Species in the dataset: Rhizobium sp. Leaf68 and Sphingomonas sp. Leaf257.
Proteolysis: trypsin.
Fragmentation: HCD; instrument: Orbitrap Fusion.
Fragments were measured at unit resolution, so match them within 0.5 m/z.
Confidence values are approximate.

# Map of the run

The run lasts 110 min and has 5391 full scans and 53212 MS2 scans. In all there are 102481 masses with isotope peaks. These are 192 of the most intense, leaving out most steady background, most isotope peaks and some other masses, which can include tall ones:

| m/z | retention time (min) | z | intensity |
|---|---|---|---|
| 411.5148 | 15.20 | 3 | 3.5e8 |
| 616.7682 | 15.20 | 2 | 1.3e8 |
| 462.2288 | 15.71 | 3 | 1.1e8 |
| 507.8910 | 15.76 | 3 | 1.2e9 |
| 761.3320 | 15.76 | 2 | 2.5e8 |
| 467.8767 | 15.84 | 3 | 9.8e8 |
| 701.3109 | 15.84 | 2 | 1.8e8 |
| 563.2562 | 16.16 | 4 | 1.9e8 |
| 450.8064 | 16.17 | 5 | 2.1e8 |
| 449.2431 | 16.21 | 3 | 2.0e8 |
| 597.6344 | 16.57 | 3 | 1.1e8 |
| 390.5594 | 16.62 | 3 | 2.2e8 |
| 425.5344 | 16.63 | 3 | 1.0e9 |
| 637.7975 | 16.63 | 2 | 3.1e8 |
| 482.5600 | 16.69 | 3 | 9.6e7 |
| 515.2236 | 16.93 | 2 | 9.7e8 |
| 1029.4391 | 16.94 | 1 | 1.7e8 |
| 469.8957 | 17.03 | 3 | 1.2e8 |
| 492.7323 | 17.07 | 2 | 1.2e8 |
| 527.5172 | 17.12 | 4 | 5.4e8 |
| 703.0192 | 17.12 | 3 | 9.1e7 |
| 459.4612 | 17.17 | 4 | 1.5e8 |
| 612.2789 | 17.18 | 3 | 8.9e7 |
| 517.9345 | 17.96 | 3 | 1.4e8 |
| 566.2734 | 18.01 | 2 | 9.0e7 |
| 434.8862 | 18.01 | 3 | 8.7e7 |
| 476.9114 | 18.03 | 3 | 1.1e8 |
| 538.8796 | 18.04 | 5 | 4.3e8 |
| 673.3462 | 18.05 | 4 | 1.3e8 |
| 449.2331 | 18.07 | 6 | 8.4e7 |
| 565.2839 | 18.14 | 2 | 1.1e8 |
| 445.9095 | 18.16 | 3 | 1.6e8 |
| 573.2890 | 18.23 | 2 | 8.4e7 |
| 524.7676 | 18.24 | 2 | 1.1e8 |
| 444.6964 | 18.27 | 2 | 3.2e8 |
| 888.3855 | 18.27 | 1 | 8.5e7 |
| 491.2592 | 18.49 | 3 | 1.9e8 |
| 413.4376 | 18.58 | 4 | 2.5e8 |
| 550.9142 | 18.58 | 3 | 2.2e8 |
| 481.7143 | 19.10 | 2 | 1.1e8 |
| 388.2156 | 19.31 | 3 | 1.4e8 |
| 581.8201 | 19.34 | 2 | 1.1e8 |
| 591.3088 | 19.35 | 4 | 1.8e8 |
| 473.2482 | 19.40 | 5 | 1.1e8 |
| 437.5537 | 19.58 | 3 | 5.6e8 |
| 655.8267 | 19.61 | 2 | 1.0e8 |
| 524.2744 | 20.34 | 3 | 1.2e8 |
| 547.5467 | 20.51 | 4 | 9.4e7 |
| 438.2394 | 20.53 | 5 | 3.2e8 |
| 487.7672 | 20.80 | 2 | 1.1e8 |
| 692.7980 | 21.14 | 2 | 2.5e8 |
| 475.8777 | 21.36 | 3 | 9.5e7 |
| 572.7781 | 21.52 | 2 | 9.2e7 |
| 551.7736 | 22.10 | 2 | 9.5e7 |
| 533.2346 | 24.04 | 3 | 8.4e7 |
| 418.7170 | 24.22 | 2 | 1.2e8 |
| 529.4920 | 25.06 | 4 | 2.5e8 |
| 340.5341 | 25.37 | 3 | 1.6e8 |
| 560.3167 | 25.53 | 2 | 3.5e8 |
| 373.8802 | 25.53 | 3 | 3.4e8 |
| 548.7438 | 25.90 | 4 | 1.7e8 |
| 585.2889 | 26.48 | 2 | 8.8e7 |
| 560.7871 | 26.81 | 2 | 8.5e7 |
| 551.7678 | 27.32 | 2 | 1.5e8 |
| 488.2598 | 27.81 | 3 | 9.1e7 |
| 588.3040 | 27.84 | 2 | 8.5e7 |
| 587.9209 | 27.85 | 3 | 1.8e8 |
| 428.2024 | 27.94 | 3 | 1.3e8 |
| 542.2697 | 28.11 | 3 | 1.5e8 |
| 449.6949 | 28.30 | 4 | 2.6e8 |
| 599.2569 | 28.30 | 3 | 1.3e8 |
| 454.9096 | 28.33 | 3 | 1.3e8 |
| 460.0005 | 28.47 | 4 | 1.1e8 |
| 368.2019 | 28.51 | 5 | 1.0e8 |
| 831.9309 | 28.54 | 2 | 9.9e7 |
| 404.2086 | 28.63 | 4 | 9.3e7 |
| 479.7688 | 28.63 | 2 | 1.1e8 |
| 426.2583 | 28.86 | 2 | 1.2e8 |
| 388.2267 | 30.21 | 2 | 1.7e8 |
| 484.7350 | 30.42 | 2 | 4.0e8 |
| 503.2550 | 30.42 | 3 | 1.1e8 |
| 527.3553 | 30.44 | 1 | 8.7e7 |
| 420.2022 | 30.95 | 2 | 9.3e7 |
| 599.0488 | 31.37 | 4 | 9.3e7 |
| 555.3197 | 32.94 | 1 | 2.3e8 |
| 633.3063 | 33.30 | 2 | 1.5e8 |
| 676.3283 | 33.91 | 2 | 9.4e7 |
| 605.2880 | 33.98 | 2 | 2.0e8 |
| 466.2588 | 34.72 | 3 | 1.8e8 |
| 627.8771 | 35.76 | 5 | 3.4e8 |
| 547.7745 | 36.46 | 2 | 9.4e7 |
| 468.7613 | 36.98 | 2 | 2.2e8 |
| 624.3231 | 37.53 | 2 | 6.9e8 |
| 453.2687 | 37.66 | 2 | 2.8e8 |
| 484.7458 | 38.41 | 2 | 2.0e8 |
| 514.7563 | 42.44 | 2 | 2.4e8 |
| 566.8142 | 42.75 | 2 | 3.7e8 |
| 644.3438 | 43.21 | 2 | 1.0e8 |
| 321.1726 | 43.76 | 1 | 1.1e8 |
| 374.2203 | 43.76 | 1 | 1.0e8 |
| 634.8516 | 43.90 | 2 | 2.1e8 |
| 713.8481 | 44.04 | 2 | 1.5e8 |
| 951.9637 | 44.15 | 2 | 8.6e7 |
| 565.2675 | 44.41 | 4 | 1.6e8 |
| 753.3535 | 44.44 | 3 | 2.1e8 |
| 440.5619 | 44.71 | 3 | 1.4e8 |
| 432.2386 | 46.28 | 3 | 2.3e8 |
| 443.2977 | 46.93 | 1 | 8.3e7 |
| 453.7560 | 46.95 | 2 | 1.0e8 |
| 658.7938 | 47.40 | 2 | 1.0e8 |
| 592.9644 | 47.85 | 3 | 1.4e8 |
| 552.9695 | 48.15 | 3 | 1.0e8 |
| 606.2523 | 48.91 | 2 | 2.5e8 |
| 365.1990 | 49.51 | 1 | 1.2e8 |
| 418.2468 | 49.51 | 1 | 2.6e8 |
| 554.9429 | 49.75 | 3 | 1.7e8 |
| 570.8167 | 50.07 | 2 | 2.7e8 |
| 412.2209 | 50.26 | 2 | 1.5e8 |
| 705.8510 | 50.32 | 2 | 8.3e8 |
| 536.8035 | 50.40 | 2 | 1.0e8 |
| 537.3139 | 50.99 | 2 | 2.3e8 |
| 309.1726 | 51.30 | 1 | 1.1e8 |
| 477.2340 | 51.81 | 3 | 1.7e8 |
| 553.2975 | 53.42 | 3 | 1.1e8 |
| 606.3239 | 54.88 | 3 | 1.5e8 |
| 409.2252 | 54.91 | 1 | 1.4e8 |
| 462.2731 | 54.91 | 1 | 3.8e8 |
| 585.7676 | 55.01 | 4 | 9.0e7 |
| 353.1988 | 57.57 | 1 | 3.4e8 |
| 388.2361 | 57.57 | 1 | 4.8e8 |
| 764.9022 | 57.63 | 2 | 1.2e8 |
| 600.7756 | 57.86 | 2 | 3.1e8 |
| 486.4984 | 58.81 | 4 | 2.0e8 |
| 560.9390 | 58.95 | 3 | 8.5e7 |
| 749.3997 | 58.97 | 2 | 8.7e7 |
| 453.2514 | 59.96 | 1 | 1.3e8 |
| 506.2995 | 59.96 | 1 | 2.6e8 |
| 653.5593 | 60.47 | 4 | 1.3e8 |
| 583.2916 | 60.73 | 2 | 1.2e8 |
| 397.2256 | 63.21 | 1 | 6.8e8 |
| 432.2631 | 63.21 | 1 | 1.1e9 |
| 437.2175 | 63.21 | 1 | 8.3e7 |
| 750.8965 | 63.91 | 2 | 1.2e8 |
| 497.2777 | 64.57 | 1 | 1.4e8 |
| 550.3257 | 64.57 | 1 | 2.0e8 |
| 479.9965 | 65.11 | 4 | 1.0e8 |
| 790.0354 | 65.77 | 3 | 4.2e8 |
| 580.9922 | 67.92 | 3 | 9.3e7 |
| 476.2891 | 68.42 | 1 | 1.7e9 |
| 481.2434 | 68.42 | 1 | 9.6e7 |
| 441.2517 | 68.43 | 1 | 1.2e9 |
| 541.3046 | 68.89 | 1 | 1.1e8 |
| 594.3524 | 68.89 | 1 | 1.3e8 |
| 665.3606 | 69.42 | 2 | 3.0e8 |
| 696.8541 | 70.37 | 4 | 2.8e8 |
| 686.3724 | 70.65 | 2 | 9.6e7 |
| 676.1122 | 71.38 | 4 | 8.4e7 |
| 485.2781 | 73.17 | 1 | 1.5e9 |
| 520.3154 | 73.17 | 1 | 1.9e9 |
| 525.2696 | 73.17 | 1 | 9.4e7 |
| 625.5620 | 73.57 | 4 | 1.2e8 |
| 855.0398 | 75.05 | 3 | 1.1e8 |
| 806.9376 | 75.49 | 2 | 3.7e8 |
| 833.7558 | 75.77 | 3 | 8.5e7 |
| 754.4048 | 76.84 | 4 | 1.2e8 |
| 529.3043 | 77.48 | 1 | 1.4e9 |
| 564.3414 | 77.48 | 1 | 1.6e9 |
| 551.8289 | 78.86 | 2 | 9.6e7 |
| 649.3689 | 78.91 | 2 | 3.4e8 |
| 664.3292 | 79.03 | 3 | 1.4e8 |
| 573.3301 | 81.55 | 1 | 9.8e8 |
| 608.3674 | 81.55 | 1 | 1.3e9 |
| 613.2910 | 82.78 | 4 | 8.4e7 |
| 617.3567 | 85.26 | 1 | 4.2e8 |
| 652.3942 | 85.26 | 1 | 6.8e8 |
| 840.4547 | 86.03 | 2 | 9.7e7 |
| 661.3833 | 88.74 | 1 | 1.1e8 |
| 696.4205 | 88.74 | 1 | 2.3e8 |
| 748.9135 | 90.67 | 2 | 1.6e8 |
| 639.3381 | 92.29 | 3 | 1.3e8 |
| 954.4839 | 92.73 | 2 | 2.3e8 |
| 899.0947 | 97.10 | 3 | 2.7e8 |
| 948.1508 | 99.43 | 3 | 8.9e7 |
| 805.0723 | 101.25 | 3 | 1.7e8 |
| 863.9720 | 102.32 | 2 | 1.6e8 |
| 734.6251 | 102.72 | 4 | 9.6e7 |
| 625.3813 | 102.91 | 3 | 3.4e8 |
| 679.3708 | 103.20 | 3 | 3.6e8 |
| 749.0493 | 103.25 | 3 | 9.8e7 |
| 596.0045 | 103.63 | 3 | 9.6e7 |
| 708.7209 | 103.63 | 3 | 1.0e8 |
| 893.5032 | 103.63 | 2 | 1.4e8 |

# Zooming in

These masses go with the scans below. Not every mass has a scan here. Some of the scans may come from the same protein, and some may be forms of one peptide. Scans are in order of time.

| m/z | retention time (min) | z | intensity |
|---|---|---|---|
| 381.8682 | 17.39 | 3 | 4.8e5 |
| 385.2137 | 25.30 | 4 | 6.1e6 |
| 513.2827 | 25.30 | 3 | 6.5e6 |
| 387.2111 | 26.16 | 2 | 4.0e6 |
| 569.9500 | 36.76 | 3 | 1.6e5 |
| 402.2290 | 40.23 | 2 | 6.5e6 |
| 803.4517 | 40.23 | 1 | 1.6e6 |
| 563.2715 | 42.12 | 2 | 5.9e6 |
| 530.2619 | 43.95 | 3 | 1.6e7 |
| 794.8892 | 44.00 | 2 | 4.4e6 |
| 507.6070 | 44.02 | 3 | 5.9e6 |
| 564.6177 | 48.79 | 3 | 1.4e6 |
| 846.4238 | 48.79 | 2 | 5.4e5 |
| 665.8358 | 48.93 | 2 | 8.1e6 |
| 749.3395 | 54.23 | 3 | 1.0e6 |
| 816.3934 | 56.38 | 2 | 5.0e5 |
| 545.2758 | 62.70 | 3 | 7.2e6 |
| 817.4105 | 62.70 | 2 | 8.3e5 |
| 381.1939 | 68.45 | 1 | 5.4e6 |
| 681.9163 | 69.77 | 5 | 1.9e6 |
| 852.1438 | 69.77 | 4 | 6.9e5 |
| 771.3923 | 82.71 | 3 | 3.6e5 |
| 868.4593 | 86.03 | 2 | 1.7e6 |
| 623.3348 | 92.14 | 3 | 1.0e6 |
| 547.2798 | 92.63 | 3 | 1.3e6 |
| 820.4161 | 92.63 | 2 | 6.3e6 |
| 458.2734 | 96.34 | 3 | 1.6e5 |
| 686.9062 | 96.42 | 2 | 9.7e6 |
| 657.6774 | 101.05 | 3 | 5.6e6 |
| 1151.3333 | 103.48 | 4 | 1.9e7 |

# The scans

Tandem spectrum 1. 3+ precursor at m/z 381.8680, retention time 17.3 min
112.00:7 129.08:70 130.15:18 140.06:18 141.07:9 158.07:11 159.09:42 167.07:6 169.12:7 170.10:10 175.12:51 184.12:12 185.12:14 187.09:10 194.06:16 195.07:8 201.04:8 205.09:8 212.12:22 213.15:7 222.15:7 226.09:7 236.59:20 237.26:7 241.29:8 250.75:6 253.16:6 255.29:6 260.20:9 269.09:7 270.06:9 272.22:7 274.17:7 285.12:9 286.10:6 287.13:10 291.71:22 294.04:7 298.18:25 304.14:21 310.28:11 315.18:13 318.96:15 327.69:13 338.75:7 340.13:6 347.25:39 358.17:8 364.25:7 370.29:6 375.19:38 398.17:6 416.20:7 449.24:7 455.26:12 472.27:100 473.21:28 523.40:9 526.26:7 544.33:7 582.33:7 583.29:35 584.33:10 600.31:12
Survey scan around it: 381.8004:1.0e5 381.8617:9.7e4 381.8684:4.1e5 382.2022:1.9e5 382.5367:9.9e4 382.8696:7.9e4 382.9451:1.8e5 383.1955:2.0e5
Putative peptide: QTWKQPAER 0.95
Ion assignments: y1-NH3 158.07; imm(W) 159.09; y1 175.12; b2-H2O 212.12; y4++ 236.59; y2-NH3 287.13; y2 304.14; b5-H2O++ 327.69; y3-NH3 358.17; y3 375.19; b3-H2O 398.17; b3 416.20; y4-NH3 455.26; y4 472.27; y4 isotope 473.21; b4-H2O 526.26; b4 544.33; y5-H2O 582.33; y5 600.31

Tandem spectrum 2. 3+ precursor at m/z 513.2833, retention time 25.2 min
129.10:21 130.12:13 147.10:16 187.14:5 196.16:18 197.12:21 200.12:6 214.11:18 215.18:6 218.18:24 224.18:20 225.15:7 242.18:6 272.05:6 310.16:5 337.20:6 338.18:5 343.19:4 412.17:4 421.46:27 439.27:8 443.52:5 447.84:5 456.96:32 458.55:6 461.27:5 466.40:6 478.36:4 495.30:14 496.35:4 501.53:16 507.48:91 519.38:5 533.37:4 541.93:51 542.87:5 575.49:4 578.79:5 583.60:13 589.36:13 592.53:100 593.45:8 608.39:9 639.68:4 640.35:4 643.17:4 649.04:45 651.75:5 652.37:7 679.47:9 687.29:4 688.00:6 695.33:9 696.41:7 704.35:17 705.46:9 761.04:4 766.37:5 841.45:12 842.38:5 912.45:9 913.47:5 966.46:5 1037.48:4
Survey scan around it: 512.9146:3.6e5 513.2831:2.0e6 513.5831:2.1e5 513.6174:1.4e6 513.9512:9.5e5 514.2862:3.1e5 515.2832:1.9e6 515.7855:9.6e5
Putative peptide: QLITGIAHDKNEAK 0.99
Ion assignments: y1-H2O 129.10; y1 147.10; y2-H2O 200.12; a2 214.11; y2 218.18; b2-H2O 224.18; b2 242.18; b3-H2O 337.20; y7++ 421.46; b4-NH3 439.27; y8++ 456.96; y4 461.27; b5-H2O 495.30; precursor-H2O+++ 507.48; y10++ 541.93; y5 589.36; y11++ 592.53; b6-H2O 608.39; y12++ 649.04; b7-H2O 679.47; y6 704.35; y7 841.45; y7 isotope 842.38; y8 912.45; y8 isotope 913.47

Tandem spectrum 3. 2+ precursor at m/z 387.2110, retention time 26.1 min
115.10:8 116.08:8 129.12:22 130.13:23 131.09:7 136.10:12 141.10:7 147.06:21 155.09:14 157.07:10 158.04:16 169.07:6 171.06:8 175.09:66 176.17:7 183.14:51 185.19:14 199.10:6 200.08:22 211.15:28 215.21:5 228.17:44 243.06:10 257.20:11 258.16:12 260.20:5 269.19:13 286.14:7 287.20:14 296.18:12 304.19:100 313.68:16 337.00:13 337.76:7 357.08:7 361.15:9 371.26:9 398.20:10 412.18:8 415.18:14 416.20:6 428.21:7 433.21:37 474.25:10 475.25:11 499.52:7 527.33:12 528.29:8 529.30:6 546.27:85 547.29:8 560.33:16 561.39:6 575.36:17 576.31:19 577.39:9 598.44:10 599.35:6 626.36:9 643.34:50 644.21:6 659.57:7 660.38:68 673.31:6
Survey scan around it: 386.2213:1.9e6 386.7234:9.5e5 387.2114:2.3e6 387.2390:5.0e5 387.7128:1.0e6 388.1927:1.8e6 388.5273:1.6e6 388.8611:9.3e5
Putative peptide: no confident match

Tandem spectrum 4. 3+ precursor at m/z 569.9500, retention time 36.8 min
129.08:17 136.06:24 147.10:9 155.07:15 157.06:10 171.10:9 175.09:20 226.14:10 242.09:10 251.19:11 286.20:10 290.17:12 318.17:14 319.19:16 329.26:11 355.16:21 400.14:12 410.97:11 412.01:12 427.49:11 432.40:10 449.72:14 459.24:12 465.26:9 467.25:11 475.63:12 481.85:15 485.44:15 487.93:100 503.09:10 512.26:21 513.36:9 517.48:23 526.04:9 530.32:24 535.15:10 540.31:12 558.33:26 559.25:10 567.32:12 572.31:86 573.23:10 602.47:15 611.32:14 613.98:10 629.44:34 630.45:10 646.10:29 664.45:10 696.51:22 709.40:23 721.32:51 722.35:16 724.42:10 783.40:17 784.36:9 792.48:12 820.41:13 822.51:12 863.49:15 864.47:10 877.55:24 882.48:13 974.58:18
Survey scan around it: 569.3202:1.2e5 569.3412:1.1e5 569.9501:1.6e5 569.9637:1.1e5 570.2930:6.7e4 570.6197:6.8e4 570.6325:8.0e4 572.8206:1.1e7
Putative peptide: GGSDTSAVAVAAAM(ox)KAER 0.99
Ion assignments: y1-H2O 157.06; y1 175.09; b5-H2O 400.14; y8++ 432.40; y9++ 481.85; y4 or y15+++ 503.09; y10++ 517.48; y12++ 602.47; y13++ 646.10; y14++ 696.51; y6 721.32; y6 isotope 722.35; y7 792.48; y8 863.49; y8 isotope 864.47

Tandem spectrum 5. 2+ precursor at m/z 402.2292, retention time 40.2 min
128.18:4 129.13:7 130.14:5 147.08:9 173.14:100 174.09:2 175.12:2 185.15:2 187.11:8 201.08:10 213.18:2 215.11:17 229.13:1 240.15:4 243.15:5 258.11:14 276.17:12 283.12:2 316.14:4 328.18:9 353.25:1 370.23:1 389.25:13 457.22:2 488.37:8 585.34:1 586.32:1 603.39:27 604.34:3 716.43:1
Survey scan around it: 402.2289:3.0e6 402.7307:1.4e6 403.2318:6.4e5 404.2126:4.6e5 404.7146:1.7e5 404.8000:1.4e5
Putative peptide: SLDVLEK 0.99
Ion assignments: y1-H2O 129.13; y1 147.08; a2 173.14; b2 201.08; y2-H2O 258.11; y2 276.17; b3 316.14; y3 389.25; y4 488.37; y5-H2O 585.34; y5 603.39; y5 isotope 604.34

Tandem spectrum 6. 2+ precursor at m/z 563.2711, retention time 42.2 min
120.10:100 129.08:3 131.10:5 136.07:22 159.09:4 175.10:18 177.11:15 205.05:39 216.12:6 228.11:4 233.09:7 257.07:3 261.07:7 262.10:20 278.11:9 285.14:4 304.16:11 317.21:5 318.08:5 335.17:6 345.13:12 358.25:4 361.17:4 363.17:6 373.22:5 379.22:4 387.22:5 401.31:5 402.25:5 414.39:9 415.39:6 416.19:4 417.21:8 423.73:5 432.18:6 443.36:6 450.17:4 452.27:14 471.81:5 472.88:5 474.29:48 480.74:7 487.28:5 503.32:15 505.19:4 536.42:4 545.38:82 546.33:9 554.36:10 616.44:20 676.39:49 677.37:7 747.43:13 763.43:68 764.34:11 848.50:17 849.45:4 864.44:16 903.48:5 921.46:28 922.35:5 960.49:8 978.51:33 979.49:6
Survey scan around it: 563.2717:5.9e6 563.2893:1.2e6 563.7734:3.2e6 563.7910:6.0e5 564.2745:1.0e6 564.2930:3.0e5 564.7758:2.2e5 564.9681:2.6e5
Putative peptide: FGGTSMAGIER 0.99
Ion assignments: y1 175.10; a2 177.11; b2 205.05; b3 262.10; y2 304.16; a4 335.17; b4-H2O 345.13; b4 363.17; y3 417.21; b5-H2O 432.18; b5 450.17; y9-H2O++ 452.27; y4 474.29; y5 545.38; y5 isotope 546.33; precursor-H2O++ 554.36; y6 676.39; y6 isotope 677.37; y7 763.43; y7 isotope 764.34; y8 864.44; y9-H2O 903.48; y9 921.46; y9 isotope 922.35; y10-H2O 960.49; y10 978.51; y10 isotope 979.49

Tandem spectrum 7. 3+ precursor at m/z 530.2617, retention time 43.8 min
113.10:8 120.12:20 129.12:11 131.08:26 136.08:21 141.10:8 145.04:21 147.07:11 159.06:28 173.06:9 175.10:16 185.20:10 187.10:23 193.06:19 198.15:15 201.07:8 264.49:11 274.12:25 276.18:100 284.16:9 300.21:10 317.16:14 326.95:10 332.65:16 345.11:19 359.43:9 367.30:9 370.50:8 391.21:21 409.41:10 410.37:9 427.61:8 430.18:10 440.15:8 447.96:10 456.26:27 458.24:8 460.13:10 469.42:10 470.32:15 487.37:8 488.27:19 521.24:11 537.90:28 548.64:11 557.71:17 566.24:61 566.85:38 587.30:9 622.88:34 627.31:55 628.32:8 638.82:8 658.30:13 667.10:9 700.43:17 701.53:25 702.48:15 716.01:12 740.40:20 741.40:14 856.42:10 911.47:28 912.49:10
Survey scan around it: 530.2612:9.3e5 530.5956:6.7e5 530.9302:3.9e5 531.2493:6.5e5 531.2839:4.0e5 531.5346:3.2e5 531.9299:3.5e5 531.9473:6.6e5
Putative peptide: ASGEIGYGNLVHDTR 0.99
Ion assignments: a2 131.08; imm(Y) 136.08; b2-H2O 141.10; b2 159.06; y1 175.10; y2 276.18; a4 317.16; b4 345.11; y3 391.21; y7++ 427.61; a5 430.18; y8++ 456.26; b5 458.24; a6 487.37; y9++ 537.90; y10++ 566.24; y11++ 622.88; y5 627.31; y5 isotope 628.32; y13++ 716.01; y6 740.40; y8 911.47; y8 isotope 912.49

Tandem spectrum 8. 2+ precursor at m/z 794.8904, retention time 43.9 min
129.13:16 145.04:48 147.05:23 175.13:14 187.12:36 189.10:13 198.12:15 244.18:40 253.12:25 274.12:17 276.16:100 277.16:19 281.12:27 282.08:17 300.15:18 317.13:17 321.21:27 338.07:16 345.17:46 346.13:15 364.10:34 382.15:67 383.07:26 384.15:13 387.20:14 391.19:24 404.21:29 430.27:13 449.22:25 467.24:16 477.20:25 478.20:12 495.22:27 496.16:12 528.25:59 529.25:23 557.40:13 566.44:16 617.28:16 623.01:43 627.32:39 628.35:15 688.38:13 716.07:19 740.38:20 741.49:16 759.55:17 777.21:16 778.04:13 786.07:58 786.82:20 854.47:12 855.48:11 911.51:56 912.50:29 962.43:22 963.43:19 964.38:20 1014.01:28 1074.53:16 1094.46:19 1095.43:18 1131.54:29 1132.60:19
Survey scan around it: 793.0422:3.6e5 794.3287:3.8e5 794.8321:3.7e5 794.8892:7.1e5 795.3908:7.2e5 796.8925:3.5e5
The same neutral mass as scan 7, at another charge and at about the same time. The peaks in common include that scan's y2, y3, y5, y6, y8, y10++, y11++ and y13++.
Putative peptide: ASGEIGYGNLVHDTR 0.99
Ion assignments: y1 175.13; b3-H2O 198.12; y2 276.16; a4 317.13; b4 345.17; y3 391.19; a5 430.27; y4 528.25; y4 isotope 529.25; y10++ 566.44; y11++ 623.01; y5 627.32; y5 isotope 628.35; y13++ 716.07; y6 740.38; y14++ 759.55; precursor-H2O++ 786.07; y7 854.47; y8 911.51; y8 isotope 912.50; b10 962.43; y9 1074.53; y10 1131.54; y10 isotope 1132.60

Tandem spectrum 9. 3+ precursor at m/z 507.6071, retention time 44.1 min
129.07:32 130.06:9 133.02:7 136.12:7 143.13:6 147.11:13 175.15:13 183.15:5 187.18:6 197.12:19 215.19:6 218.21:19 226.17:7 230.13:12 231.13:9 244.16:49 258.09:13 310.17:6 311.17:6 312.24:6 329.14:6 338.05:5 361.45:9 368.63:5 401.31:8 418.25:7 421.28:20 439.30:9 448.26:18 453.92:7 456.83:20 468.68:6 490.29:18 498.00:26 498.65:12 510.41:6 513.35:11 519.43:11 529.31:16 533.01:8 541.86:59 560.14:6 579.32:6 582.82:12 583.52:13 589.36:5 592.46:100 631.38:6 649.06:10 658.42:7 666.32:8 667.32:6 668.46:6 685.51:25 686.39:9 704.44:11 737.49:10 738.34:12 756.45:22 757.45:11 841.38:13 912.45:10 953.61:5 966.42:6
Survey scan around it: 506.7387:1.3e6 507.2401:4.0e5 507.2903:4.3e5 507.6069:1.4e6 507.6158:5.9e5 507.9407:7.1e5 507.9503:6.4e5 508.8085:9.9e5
Against scan 2, this peptide measures about 17.03 Da lighter. The peaks in common include scan 2's y5, y6, y7, y8, y8++, y10++, y11++ and y12++.
Putative peptide: (pyro)-QLITGIAHDKNEAK 0.99
Ion assignments: y1-H2O 129.07; y1 147.11; a2 197.12; y2 218.21; a3 310.17; y3-H2O 329.14; b3 338.05; y7++ or b4-H2O 421.28; b4 439.30; y8++ 456.83; y9++ 513.35; y10-H2O++ 533.01; y10++ 541.86; y11-H2O++ 583.52; y5 589.36; y11++ 592.46; y12++ 649.06; y6 704.44; y7 841.38; y8 912.45

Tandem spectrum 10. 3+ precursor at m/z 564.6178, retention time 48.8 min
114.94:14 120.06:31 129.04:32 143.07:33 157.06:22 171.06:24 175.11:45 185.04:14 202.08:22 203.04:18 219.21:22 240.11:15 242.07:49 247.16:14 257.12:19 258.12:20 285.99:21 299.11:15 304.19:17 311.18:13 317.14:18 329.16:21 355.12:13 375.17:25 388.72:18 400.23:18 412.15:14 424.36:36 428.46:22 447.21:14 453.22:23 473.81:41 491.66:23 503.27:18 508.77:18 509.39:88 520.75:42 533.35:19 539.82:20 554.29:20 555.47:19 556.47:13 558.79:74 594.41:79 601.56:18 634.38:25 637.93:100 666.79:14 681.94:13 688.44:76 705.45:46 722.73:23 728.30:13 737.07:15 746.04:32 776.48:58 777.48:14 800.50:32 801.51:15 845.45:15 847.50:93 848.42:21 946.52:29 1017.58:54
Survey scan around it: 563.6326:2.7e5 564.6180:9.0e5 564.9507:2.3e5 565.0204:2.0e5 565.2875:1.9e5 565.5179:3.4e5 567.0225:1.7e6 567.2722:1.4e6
Relative to scan 4, the neutral mass is about 16.00 Da lighter. The peaks in common include that scan's y1. Shifted by that mass, divided by the ion's charge: scan 4's y6 to 705.45, y7 to 776.48, y8 to 847.50, y8++ to 424.36, y9++ to 473.81.
Putative peptide: GGSDTSAVAVAAAMKAER 0.99
Ion assignments: b2 114.94; y1 175.11; b3 202.08; b4-H2O 299.11; y2 304.19; b4 317.14; y3 375.17; y7++ 388.72; b5-H2O 400.23; y8++ 424.36; y9++ 473.81; y4 503.27; y10++ 509.39; y12++ 594.41; y5 634.38; y13++ 637.93; y14++ 688.44; y6 705.45; b9-H2O 728.30; y15-H2O++ 737.07; y15++ 746.04; y7 776.48; y7 isotope 777.48; b10 845.45; y8 847.50; y8 isotope 848.42; y9 946.52; y10 1017.58

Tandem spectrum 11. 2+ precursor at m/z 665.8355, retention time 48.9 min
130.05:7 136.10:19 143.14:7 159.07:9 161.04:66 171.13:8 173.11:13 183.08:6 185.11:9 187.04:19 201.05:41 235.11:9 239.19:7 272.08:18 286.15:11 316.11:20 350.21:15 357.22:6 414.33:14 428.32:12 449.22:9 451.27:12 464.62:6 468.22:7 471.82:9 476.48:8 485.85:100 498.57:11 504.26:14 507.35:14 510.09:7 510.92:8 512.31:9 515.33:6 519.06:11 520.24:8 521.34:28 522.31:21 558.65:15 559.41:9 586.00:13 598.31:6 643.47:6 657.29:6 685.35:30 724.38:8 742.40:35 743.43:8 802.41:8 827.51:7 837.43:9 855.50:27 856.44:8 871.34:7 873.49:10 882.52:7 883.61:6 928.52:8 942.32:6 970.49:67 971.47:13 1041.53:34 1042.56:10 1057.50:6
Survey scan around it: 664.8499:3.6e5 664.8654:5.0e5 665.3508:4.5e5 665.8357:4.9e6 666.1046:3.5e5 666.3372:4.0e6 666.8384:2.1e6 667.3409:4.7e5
Putative peptide: VLHTAYGLDAEAA 0.98
Ion assignments: imm(Y) 136.10; y2-H2O 143.14; y2 161.04; a2 185.11; y3-H2O 272.08; b3 350.21; b8++ 428.32; b4 451.27; b9++ 485.85; b5-H2O 504.26; b10++ 521.34; b5 522.31; b11++ 586.00; b6 685.35; b7-H2O 724.38; b7 742.40; b7 isotope 743.43; a8 827.51; b8-H2O 837.43; b8 855.50; b8 isotope 856.44; b9 970.49; b9 isotope 971.47; b10 1041.53; b10 isotope 1042.56

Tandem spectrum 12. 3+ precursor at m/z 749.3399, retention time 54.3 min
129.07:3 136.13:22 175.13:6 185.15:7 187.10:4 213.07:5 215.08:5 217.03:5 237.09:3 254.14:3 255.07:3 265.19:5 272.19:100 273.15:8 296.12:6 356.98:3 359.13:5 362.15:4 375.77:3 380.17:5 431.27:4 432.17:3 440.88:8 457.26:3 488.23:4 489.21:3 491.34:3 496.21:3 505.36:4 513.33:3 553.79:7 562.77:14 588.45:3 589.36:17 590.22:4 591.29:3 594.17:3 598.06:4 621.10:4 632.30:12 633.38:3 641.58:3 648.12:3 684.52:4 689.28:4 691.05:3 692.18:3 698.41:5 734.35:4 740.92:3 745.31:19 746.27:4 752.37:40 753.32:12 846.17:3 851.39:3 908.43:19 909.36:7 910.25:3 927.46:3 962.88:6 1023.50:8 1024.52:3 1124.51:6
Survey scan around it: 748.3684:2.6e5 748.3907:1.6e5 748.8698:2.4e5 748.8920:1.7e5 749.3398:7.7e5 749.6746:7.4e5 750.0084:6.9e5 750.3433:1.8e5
Putative peptide: AERC(cam)DIYTDVDGVYTTDPR 0.99
Ion assignments: imm(Y) 136.13; y1 175.13; y2-H2O 254.14; y2 272.19; y4 488.23; b9++ 562.77; y5 589.36; y5 isotope 590.22; b5 632.30; b5 isotope 633.38; b12++ 698.41; y6-H2O 734.35; b6 745.31; b6 isotope 746.27; y6 752.37; y6 isotope 753.32; y7 851.39; y8 or b7 908.43; y9 or y17++ 1023.50; b9 1124.51

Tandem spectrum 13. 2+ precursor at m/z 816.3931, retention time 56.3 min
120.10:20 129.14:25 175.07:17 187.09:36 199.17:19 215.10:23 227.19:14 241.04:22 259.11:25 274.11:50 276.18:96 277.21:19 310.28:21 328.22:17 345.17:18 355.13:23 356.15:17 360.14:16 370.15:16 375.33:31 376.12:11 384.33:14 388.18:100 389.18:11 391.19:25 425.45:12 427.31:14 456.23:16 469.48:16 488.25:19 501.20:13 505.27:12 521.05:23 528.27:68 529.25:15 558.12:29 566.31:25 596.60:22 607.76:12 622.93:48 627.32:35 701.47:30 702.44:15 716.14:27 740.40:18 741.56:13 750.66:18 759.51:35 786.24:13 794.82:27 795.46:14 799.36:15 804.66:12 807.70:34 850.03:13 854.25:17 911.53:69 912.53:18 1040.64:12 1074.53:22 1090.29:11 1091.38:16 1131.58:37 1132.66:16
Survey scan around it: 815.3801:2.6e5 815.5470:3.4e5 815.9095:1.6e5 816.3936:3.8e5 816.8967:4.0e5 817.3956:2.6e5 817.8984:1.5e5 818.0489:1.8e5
Against scan 8, this peptide measures about 43.01 Da heavier. The peaks in common include that scan's y6, y8, y9, y10, y10++, y11++, y13++ and y14++. Shifted by that mass: that scan's b4 to 388.18.
Putative peptide: (carb)-ASGEIGYGNLVHDTR 0.90
Ion assignments: y1 175.07; b3-H2O 241.04; b3 259.11; y2 276.18; a4 360.14; b4-H2O 370.15; b4 388.18; b4 isotope 389.18; y3 391.19; y8++ 456.23; b5 501.20; y4 528.27; y4 isotope 529.25; b6 558.12; y10++ 566.31; y11++ 622.93; y5 627.32; y13++ 716.14; y6 740.40; y14++ 759.51; precursor-H2O++ 807.70; y8 911.53; y8 isotope 912.53; y9 1074.53; y10 1131.58; y10 isotope 1132.66

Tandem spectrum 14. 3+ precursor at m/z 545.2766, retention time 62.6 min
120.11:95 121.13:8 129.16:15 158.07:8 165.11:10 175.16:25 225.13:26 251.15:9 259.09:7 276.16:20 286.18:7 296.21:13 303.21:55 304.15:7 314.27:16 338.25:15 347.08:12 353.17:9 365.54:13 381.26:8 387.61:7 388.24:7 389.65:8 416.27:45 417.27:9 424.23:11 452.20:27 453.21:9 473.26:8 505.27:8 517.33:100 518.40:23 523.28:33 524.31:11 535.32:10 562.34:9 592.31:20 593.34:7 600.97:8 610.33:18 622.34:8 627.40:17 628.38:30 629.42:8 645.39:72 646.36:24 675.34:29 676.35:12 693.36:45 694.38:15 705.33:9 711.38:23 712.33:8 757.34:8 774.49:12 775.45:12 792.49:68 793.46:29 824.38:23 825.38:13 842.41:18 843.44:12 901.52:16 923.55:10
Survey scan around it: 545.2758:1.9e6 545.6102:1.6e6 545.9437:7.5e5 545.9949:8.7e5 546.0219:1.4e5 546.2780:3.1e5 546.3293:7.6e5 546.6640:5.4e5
Putative peptide: SHAGVASTMFQTLGAR 0.99
Ion assignments: imm(F) 120.11; y1-NH3 158.07; y1 175.16; b2 225.13; y5++ 259.09; y3-NH3 286.18; b3 296.21; y3 303.21; b4 353.17; y4 416.27; y4 isotope 417.27; a5 424.23; b5 452.20; b5 isotope 453.21; b6-H2O 505.27; y5 517.33; y5 isotope 518.40; b6 523.28; b6 isotope 524.31; b12-H2O++ 600.97; b7 610.33; y6-H2O 627.40; y6-NH3 628.38; y6-NH3 isotope 629.42; y6 645.39; y6 isotope 646.36; b8-H2O 693.36; b8-H2O isotope 694.38; y14++ 705.33; b8 711.38; b8 isotope 712.33; y7-NH3 775.45; y7 792.49; y7 isotope 793.46; b9-H2O 824.38; b9-H2O isotope 825.38; b9 842.41; b9 isotope 843.44; y8 923.55

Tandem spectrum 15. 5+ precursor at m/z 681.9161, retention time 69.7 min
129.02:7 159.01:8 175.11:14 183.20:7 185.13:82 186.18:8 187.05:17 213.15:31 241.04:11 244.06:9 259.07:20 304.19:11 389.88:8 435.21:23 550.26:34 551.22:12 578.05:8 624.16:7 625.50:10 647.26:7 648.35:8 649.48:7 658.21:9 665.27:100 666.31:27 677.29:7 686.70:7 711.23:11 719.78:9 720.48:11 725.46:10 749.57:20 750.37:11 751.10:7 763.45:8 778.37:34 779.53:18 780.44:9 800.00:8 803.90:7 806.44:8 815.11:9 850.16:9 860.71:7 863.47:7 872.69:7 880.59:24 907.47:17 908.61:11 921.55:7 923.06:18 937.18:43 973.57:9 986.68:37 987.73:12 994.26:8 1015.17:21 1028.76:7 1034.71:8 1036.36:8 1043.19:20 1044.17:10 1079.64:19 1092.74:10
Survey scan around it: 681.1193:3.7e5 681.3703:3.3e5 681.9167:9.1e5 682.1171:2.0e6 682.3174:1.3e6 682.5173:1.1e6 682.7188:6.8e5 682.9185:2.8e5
Putative peptide: VLSSFDDARDEDGHRGTLIVGEEEIDDMER 0.90
Ion assignments: y1 175.11; a2 185.13; b2 213.15; y2 304.19; y6++ 389.88; y3 435.21; y4 550.26; y4 isotope 551.22; y5-H2O 647.26; b18+++ 658.21; y5 665.27; y5 isotope 666.31; y6 778.37; y6 isotope 779.53; y7 907.47; y7 isotope 908.61; b9-H2O 973.57; b18++ 986.68; y8 1036.36; b19++ 1043.19; b20++ 1092.74

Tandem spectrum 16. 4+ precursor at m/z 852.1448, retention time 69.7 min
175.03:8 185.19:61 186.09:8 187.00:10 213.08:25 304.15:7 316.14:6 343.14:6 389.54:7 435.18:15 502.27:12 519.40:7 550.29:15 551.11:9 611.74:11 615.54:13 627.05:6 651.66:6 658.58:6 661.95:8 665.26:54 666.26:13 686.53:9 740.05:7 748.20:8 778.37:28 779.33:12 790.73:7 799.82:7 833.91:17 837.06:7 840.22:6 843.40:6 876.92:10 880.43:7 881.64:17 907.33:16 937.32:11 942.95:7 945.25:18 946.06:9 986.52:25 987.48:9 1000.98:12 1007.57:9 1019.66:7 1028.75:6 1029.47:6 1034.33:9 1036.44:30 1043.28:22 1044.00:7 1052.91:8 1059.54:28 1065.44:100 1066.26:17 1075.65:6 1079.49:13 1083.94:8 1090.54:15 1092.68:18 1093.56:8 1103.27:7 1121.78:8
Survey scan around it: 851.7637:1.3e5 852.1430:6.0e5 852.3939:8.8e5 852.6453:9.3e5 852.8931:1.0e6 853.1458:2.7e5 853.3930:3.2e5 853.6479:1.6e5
Same neutral mass as scan 15, in a different charge state and at about the same time. The peaks in common include that scan's y1, y2, y3, y4, y5, y6, y7 and y8.
Putative peptide: VLSSFDDARDEDGHRGTLIVGEEEIDDMER 0.99
Ion assignments: y1 175.03; a2 185.19; b2 213.08; y2 304.15; y3 435.18; y4 550.29; y10++ 611.74; y5 665.26; y5 isotope 666.26; y6 778.37; y6 isotope 779.33; b23+++ 833.91; b24+++ 876.92; y23+++ 881.64; y7 907.33; b18++ 986.52; y18-H2O++ 1019.66; y8 1036.44; b19++ 1043.28; y28+++ 1065.44; b20++ 1092.68

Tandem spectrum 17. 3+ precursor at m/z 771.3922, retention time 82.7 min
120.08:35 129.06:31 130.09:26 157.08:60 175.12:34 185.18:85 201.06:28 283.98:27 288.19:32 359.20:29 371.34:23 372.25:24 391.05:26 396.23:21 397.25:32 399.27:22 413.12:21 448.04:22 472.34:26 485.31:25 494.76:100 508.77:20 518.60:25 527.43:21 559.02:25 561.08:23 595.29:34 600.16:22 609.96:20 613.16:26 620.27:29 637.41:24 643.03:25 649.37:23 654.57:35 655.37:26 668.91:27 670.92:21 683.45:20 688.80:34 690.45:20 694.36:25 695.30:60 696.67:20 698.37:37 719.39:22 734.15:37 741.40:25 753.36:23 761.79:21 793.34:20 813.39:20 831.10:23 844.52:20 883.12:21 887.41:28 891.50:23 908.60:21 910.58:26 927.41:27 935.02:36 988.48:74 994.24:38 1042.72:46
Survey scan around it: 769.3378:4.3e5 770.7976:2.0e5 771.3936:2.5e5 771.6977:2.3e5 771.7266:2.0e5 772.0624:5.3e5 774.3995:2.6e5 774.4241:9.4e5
Putative peptide: unassigned

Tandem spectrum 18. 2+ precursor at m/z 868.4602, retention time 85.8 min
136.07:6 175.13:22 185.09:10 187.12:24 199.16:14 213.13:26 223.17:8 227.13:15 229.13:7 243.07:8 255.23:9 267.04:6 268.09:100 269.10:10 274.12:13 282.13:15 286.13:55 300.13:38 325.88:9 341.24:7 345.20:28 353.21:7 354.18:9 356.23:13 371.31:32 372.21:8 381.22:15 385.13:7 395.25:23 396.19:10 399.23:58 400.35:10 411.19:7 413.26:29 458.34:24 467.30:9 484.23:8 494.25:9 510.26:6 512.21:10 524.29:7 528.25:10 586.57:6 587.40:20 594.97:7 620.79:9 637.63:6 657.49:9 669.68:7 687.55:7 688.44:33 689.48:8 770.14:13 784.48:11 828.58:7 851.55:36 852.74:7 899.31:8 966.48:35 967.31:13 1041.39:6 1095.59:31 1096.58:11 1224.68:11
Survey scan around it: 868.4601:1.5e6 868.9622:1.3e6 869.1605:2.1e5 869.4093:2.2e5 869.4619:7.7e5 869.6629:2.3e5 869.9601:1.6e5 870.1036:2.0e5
Putative peptide: VSVLIEEDYTELAVR 0.99
Ion assignments: imm(Y) 136.07; y1 175.13; b2 187.12; b3-H2O 268.09; y2 274.12; b3 286.13; y3 345.20; a4 371.31; b4-H2O 381.22; b4 399.23; b4 isotope 400.35; y4 458.34; b5-H2O 494.25; b5 512.21; y5 587.40; y6 688.44; y6 isotope 689.48; y7 851.55; y7 isotope 852.74; y8 966.48; y8 isotope 967.31; y9 1095.59; y9 isotope 1096.58; y10 1224.68

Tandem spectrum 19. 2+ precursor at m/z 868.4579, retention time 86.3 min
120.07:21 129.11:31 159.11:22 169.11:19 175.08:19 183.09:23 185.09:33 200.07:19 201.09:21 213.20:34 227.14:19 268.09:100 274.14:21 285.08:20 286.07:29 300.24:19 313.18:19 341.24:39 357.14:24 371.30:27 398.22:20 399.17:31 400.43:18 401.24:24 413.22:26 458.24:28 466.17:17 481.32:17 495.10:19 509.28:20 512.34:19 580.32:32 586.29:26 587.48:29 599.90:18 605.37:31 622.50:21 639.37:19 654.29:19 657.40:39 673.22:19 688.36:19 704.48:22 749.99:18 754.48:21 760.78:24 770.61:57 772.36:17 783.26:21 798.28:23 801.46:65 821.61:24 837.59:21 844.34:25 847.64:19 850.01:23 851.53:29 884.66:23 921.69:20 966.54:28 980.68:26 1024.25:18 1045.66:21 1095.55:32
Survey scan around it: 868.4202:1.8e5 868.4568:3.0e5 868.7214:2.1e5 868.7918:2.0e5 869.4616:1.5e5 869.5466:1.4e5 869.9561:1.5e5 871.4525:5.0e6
Same precursor as scan 18. Shared peaks include that scan's y1, y2, y4, y5, y6, y7, y8 and y9.
Putative peptide: VSVLIEEDYTELAVR 0.99
Ion assignments: a2 159.11; b2-H2O 169.11; y1 175.08; b3-H2O 268.09; y2 274.14; b3 286.07; a4 371.30; b4 399.17; y4 458.24; b5 512.34; y5 587.48; y6 688.36; b7 770.61; y7 851.53; y8 966.54; y9 1095.55

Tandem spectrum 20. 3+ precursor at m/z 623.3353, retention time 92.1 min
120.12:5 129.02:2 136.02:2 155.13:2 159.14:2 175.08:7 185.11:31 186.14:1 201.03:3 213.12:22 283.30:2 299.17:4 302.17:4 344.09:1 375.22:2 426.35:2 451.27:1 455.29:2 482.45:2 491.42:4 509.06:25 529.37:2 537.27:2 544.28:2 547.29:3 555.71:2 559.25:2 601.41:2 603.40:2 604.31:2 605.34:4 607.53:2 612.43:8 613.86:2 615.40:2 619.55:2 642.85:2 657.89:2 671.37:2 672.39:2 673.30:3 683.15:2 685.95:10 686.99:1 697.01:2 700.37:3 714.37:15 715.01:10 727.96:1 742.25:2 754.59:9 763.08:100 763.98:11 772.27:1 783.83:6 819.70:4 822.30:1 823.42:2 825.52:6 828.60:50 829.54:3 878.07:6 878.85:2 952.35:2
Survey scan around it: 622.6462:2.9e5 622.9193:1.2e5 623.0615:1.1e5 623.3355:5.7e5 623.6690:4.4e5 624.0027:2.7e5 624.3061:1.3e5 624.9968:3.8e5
Putative peptide: LVMPGFLERPYNYIR 0.99
Ion assignments: imm(F) 120.12; imm(Y) 136.02; y1 175.08; a2 185.11; b2 213.12; y7++ 491.42; y12+++ 509.06; y9++ 612.43; y10++ 685.95; b12-H2O++ 700.37; y11++ 714.37; y12++ 763.08; y6 825.52; y13++ 828.60; y14++ 878.07

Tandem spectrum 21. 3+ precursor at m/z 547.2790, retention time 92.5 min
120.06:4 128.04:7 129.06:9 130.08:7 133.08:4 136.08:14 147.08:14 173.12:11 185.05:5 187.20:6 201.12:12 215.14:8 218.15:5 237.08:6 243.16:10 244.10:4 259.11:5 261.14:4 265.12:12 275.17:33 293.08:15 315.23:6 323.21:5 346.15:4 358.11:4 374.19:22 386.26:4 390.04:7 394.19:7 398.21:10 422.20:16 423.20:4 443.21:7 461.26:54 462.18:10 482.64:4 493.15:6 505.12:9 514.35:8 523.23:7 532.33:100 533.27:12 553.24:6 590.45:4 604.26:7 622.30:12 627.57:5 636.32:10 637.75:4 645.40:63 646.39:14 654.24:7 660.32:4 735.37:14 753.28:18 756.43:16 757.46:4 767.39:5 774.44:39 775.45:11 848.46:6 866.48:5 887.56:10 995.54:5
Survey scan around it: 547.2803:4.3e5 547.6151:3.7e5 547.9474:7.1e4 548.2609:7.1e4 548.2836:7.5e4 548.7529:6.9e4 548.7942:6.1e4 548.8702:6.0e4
Putative peptide: VTYEEMLELASVGAK 0.99
Ion assignments: y1-H2O 129.06; imm(Y) 136.08; y1 147.08; a2 173.12; b2 201.12; y2 218.15; y3 275.17; y7++ 323.21; b3-H2O 346.15; y4 374.19; y5-H2O 443.21; y5 461.26; y5 isotope 462.18; b4 493.15; y6-H2O 514.35; y6 532.33; y6 isotope 533.27; b10++ 590.45; b5-H2O 604.26; b5 622.30; y7 645.40; y7 isotope 646.39; b6-H2O 735.37; b6 753.28; y8-H2O 756.43; y8-H2O isotope 757.46; y8 774.44; y8 isotope 775.45; b7-H2O 848.46; b7 866.48; y9 887.56; b8 995.54

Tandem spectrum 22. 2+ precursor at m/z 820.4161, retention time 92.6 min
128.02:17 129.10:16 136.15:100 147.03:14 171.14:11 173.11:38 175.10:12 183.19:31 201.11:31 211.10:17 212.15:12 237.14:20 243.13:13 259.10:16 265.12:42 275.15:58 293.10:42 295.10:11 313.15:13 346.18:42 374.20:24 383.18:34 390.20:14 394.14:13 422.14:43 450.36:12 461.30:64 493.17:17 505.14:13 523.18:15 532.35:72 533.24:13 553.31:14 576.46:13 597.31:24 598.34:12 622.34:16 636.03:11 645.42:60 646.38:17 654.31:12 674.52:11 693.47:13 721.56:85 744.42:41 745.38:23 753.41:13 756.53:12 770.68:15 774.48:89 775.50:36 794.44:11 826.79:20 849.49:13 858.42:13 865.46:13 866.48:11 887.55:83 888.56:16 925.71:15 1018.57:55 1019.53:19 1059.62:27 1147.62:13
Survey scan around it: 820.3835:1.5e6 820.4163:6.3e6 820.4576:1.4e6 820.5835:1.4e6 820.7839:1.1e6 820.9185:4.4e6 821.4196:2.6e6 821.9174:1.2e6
Same neutral mass as scan 21, at another charge and at about the same time. Recurring here: scan 21's y1, y3, y4, y5, y6, y7, y8 and y9.
Putative peptide: VTYEEMLELASVGAK 0.99
Ion assignments: imm(Y) 136.15; y1 147.03; a2 173.11; b2-H2O 183.19; b2 201.11; y3 275.15; b3-H2O 346.18; y4 374.20; y5 461.30; b4 493.17; y6 532.35; y6 isotope 533.24; b5 622.34; y7 645.42; y7 isotope 646.38; b6 753.41; y8 774.48; y8 isotope 775.50; y9 887.55; y9 isotope 888.56; y10 1018.57; y10 isotope 1019.53; y11 1147.62

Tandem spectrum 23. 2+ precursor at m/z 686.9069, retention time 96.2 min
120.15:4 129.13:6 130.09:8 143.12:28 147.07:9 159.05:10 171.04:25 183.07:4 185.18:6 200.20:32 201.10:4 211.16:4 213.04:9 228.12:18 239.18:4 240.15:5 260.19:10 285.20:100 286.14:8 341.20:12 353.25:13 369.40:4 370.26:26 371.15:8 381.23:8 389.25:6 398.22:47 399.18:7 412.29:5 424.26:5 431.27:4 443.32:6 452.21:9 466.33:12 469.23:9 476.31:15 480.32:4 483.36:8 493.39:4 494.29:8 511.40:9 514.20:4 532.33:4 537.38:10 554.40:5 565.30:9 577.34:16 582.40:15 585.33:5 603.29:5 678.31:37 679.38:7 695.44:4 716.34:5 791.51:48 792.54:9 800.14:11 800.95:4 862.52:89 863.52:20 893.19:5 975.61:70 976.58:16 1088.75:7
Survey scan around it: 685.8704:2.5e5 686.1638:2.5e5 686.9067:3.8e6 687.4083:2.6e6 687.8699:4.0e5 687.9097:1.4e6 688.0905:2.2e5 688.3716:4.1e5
Putative peptide: GINILAITTSEIK 0.99
Ion assignments: y1-H2O 129.13; y1-NH3 130.09; a2 143.12; y1 147.07; b2 171.04; y2 260.19; b3 285.20; a4 370.26; b4-NH3 381.23; y3 389.25; b4 398.22; b4 isotope 399.18; y4 476.31; a5 483.36; b5-H2O 493.39; b5-NH3 494.29; b5 511.40; a6 554.40; b6-NH3 565.30; y5 577.34; b6 582.40; b7 695.44; y7 791.51; y7 isotope 792.54; y8 862.52; y8 isotope 863.52; y9 975.61; y9 isotope 976.58; y10 1088.75

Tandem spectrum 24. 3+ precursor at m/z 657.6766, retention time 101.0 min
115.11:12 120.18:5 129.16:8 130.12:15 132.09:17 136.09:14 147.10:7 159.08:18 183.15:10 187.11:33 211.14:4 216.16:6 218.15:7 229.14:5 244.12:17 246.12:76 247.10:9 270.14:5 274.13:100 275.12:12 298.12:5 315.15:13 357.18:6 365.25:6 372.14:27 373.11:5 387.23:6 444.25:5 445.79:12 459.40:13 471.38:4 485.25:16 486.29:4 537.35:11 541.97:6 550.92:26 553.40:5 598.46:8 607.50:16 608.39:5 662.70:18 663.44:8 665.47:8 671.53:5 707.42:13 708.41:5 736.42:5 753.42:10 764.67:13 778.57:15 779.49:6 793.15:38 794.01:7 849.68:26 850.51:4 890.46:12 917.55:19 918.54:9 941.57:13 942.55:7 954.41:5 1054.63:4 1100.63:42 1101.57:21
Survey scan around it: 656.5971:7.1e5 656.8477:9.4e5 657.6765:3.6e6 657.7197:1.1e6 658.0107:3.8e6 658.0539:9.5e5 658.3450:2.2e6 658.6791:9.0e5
Putative peptide: SWLGWQLPIHTDTAFAK 0.99
Ion assignments: imm(F) 120.18; y1-H2O 129.16; y1-NH3 130.12; y1 147.10; imm(W) 159.08; y3++ 183.15; y2 218.15; a2 246.12; b2 274.13; y3 365.25; b3 387.23; b4 444.25; y8++ 445.79; b8++ 485.25; y5 537.35; y10++ 550.92; y11-H2O++ 598.46; y11++ 607.50; y12++ 671.53; y7-NH3 736.42; y7 753.42; y13++ 764.67; y14++ 793.15; y15++ 849.68; y8 890.46; y10 1100.63; y10 isotope 1101.57

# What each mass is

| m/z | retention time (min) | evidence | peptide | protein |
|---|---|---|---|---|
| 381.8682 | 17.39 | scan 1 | QTWKQPAER | Glycosyl transferase family 1 (A0A147J5S0) |
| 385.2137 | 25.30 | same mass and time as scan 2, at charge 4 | QLITGIAHDKNEAK | Aspartokinase (A0A7Y7USE9) |
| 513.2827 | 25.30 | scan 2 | QLITGIAHDKNEAK | Aspartokinase (A0A7Y7USE9) |
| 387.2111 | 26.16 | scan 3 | no label | - |
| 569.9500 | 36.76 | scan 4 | GGSDTSAVAVAAAM(ox)KAER | Aspartokinase (A0A7Y7USE9) |
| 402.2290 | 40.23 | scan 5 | SLDVLEK | Aspartokinase (A0A7Y7USE9) |
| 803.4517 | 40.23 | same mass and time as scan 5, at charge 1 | SLDVLEK | Aspartokinase (A0A7Y7USE9) |
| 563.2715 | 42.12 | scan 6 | FGGTSMAGIER | Aspartokinase (A0A7Y7USE9) |
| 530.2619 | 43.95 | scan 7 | ASGEIGYGNLVHDTR | Aspartokinase (A0A7Y7USE9) |
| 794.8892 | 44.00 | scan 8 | ASGEIGYGNLVHDTR | Aspartokinase (A0A7Y7USE9) |
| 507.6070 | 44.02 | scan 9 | (pyro)-QLITGIAHDKNEAK | Aspartokinase (A0A7Y7USE9) |
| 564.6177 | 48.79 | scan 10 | GGSDTSAVAVAAAMKAER | Aspartokinase (A0A7Y7USE9) |
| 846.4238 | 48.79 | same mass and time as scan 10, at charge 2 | GGSDTSAVAVAAAMKAER | Aspartokinase (A0A7Y7USE9) |
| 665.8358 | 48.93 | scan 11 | VLHTAYGLDAEAA | Aspartokinase (A0A7Y7USE9) |
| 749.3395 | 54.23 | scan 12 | AERC(cam)DIYTDVDGVYTTDPR | Aspartokinase (A0A7Y7USE9) |
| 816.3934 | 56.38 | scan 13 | (carb)-ASGEIGYGNLVHDTR | Aspartokinase (A0A7Y7USE9) |
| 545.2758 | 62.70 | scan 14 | SHAGVASTMFQTLGAR | Aspartokinase (A0A7Y7USE9) |
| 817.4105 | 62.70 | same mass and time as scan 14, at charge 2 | SHAGVASTMFQTLGAR | Aspartokinase (A0A7Y7USE9) |
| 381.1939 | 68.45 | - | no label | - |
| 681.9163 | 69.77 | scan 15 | VLSSFDDARDEDGHRGTLIVGEEEIDDMER | Aspartokinase (A0A7Y7USE9) |
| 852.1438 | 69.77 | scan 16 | VLSSFDDARDEDGHRGTLIVGEEEIDDMER | Aspartokinase (A0A7Y7USE9) |
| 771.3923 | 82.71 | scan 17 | no label | - |
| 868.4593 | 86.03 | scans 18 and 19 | VSVLIEEDYTELAVR | Aspartokinase (A0A7Y7USE9) |
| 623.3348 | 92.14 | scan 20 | LVMPGFLERPYNYIR | Glycosyl transferase family 1 (A0A147J5S0) |
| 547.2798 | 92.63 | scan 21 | VTYEEMLELASVGAK | Aspartokinase (A0A7Y7USE9) |
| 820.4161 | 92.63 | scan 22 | VTYEEMLELASVGAK | Aspartokinase (A0A7Y7USE9) |
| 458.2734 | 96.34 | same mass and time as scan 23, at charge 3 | GINILAITTSEIK | Aspartokinase (A0A7Y7USE9) |
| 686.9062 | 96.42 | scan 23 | GINILAITTSEIK | Aspartokinase (A0A7Y7USE9) |
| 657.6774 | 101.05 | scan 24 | SWLGWQLPIHTDTAFAK | Aspartokinase (A0A7Y7USE9) |
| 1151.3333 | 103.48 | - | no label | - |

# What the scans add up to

- Scans 1 and 20: 2 peptides of Glycosyl transferase family 1 (NS258_14500, A0A147J5S0, Sphingomonas sanguinis). These scans cover residues 159-167 and 254-268 of its 378 residues.
- Scans 2, 4, 5, 6, 7, 8, 9, 10, 11, 12, 13, 14, 15, 16, 18, 19, 21, 22, 23 and 24: 13 peptides of Aspartokinase (HKX05_10645, A0A7Y7USE9, Sphingomonas sanguinis). These scans cover residues 8-18, 94-110, 151-184, 195-209, 228-271, 326-347 and 360-416 of its 416 residues.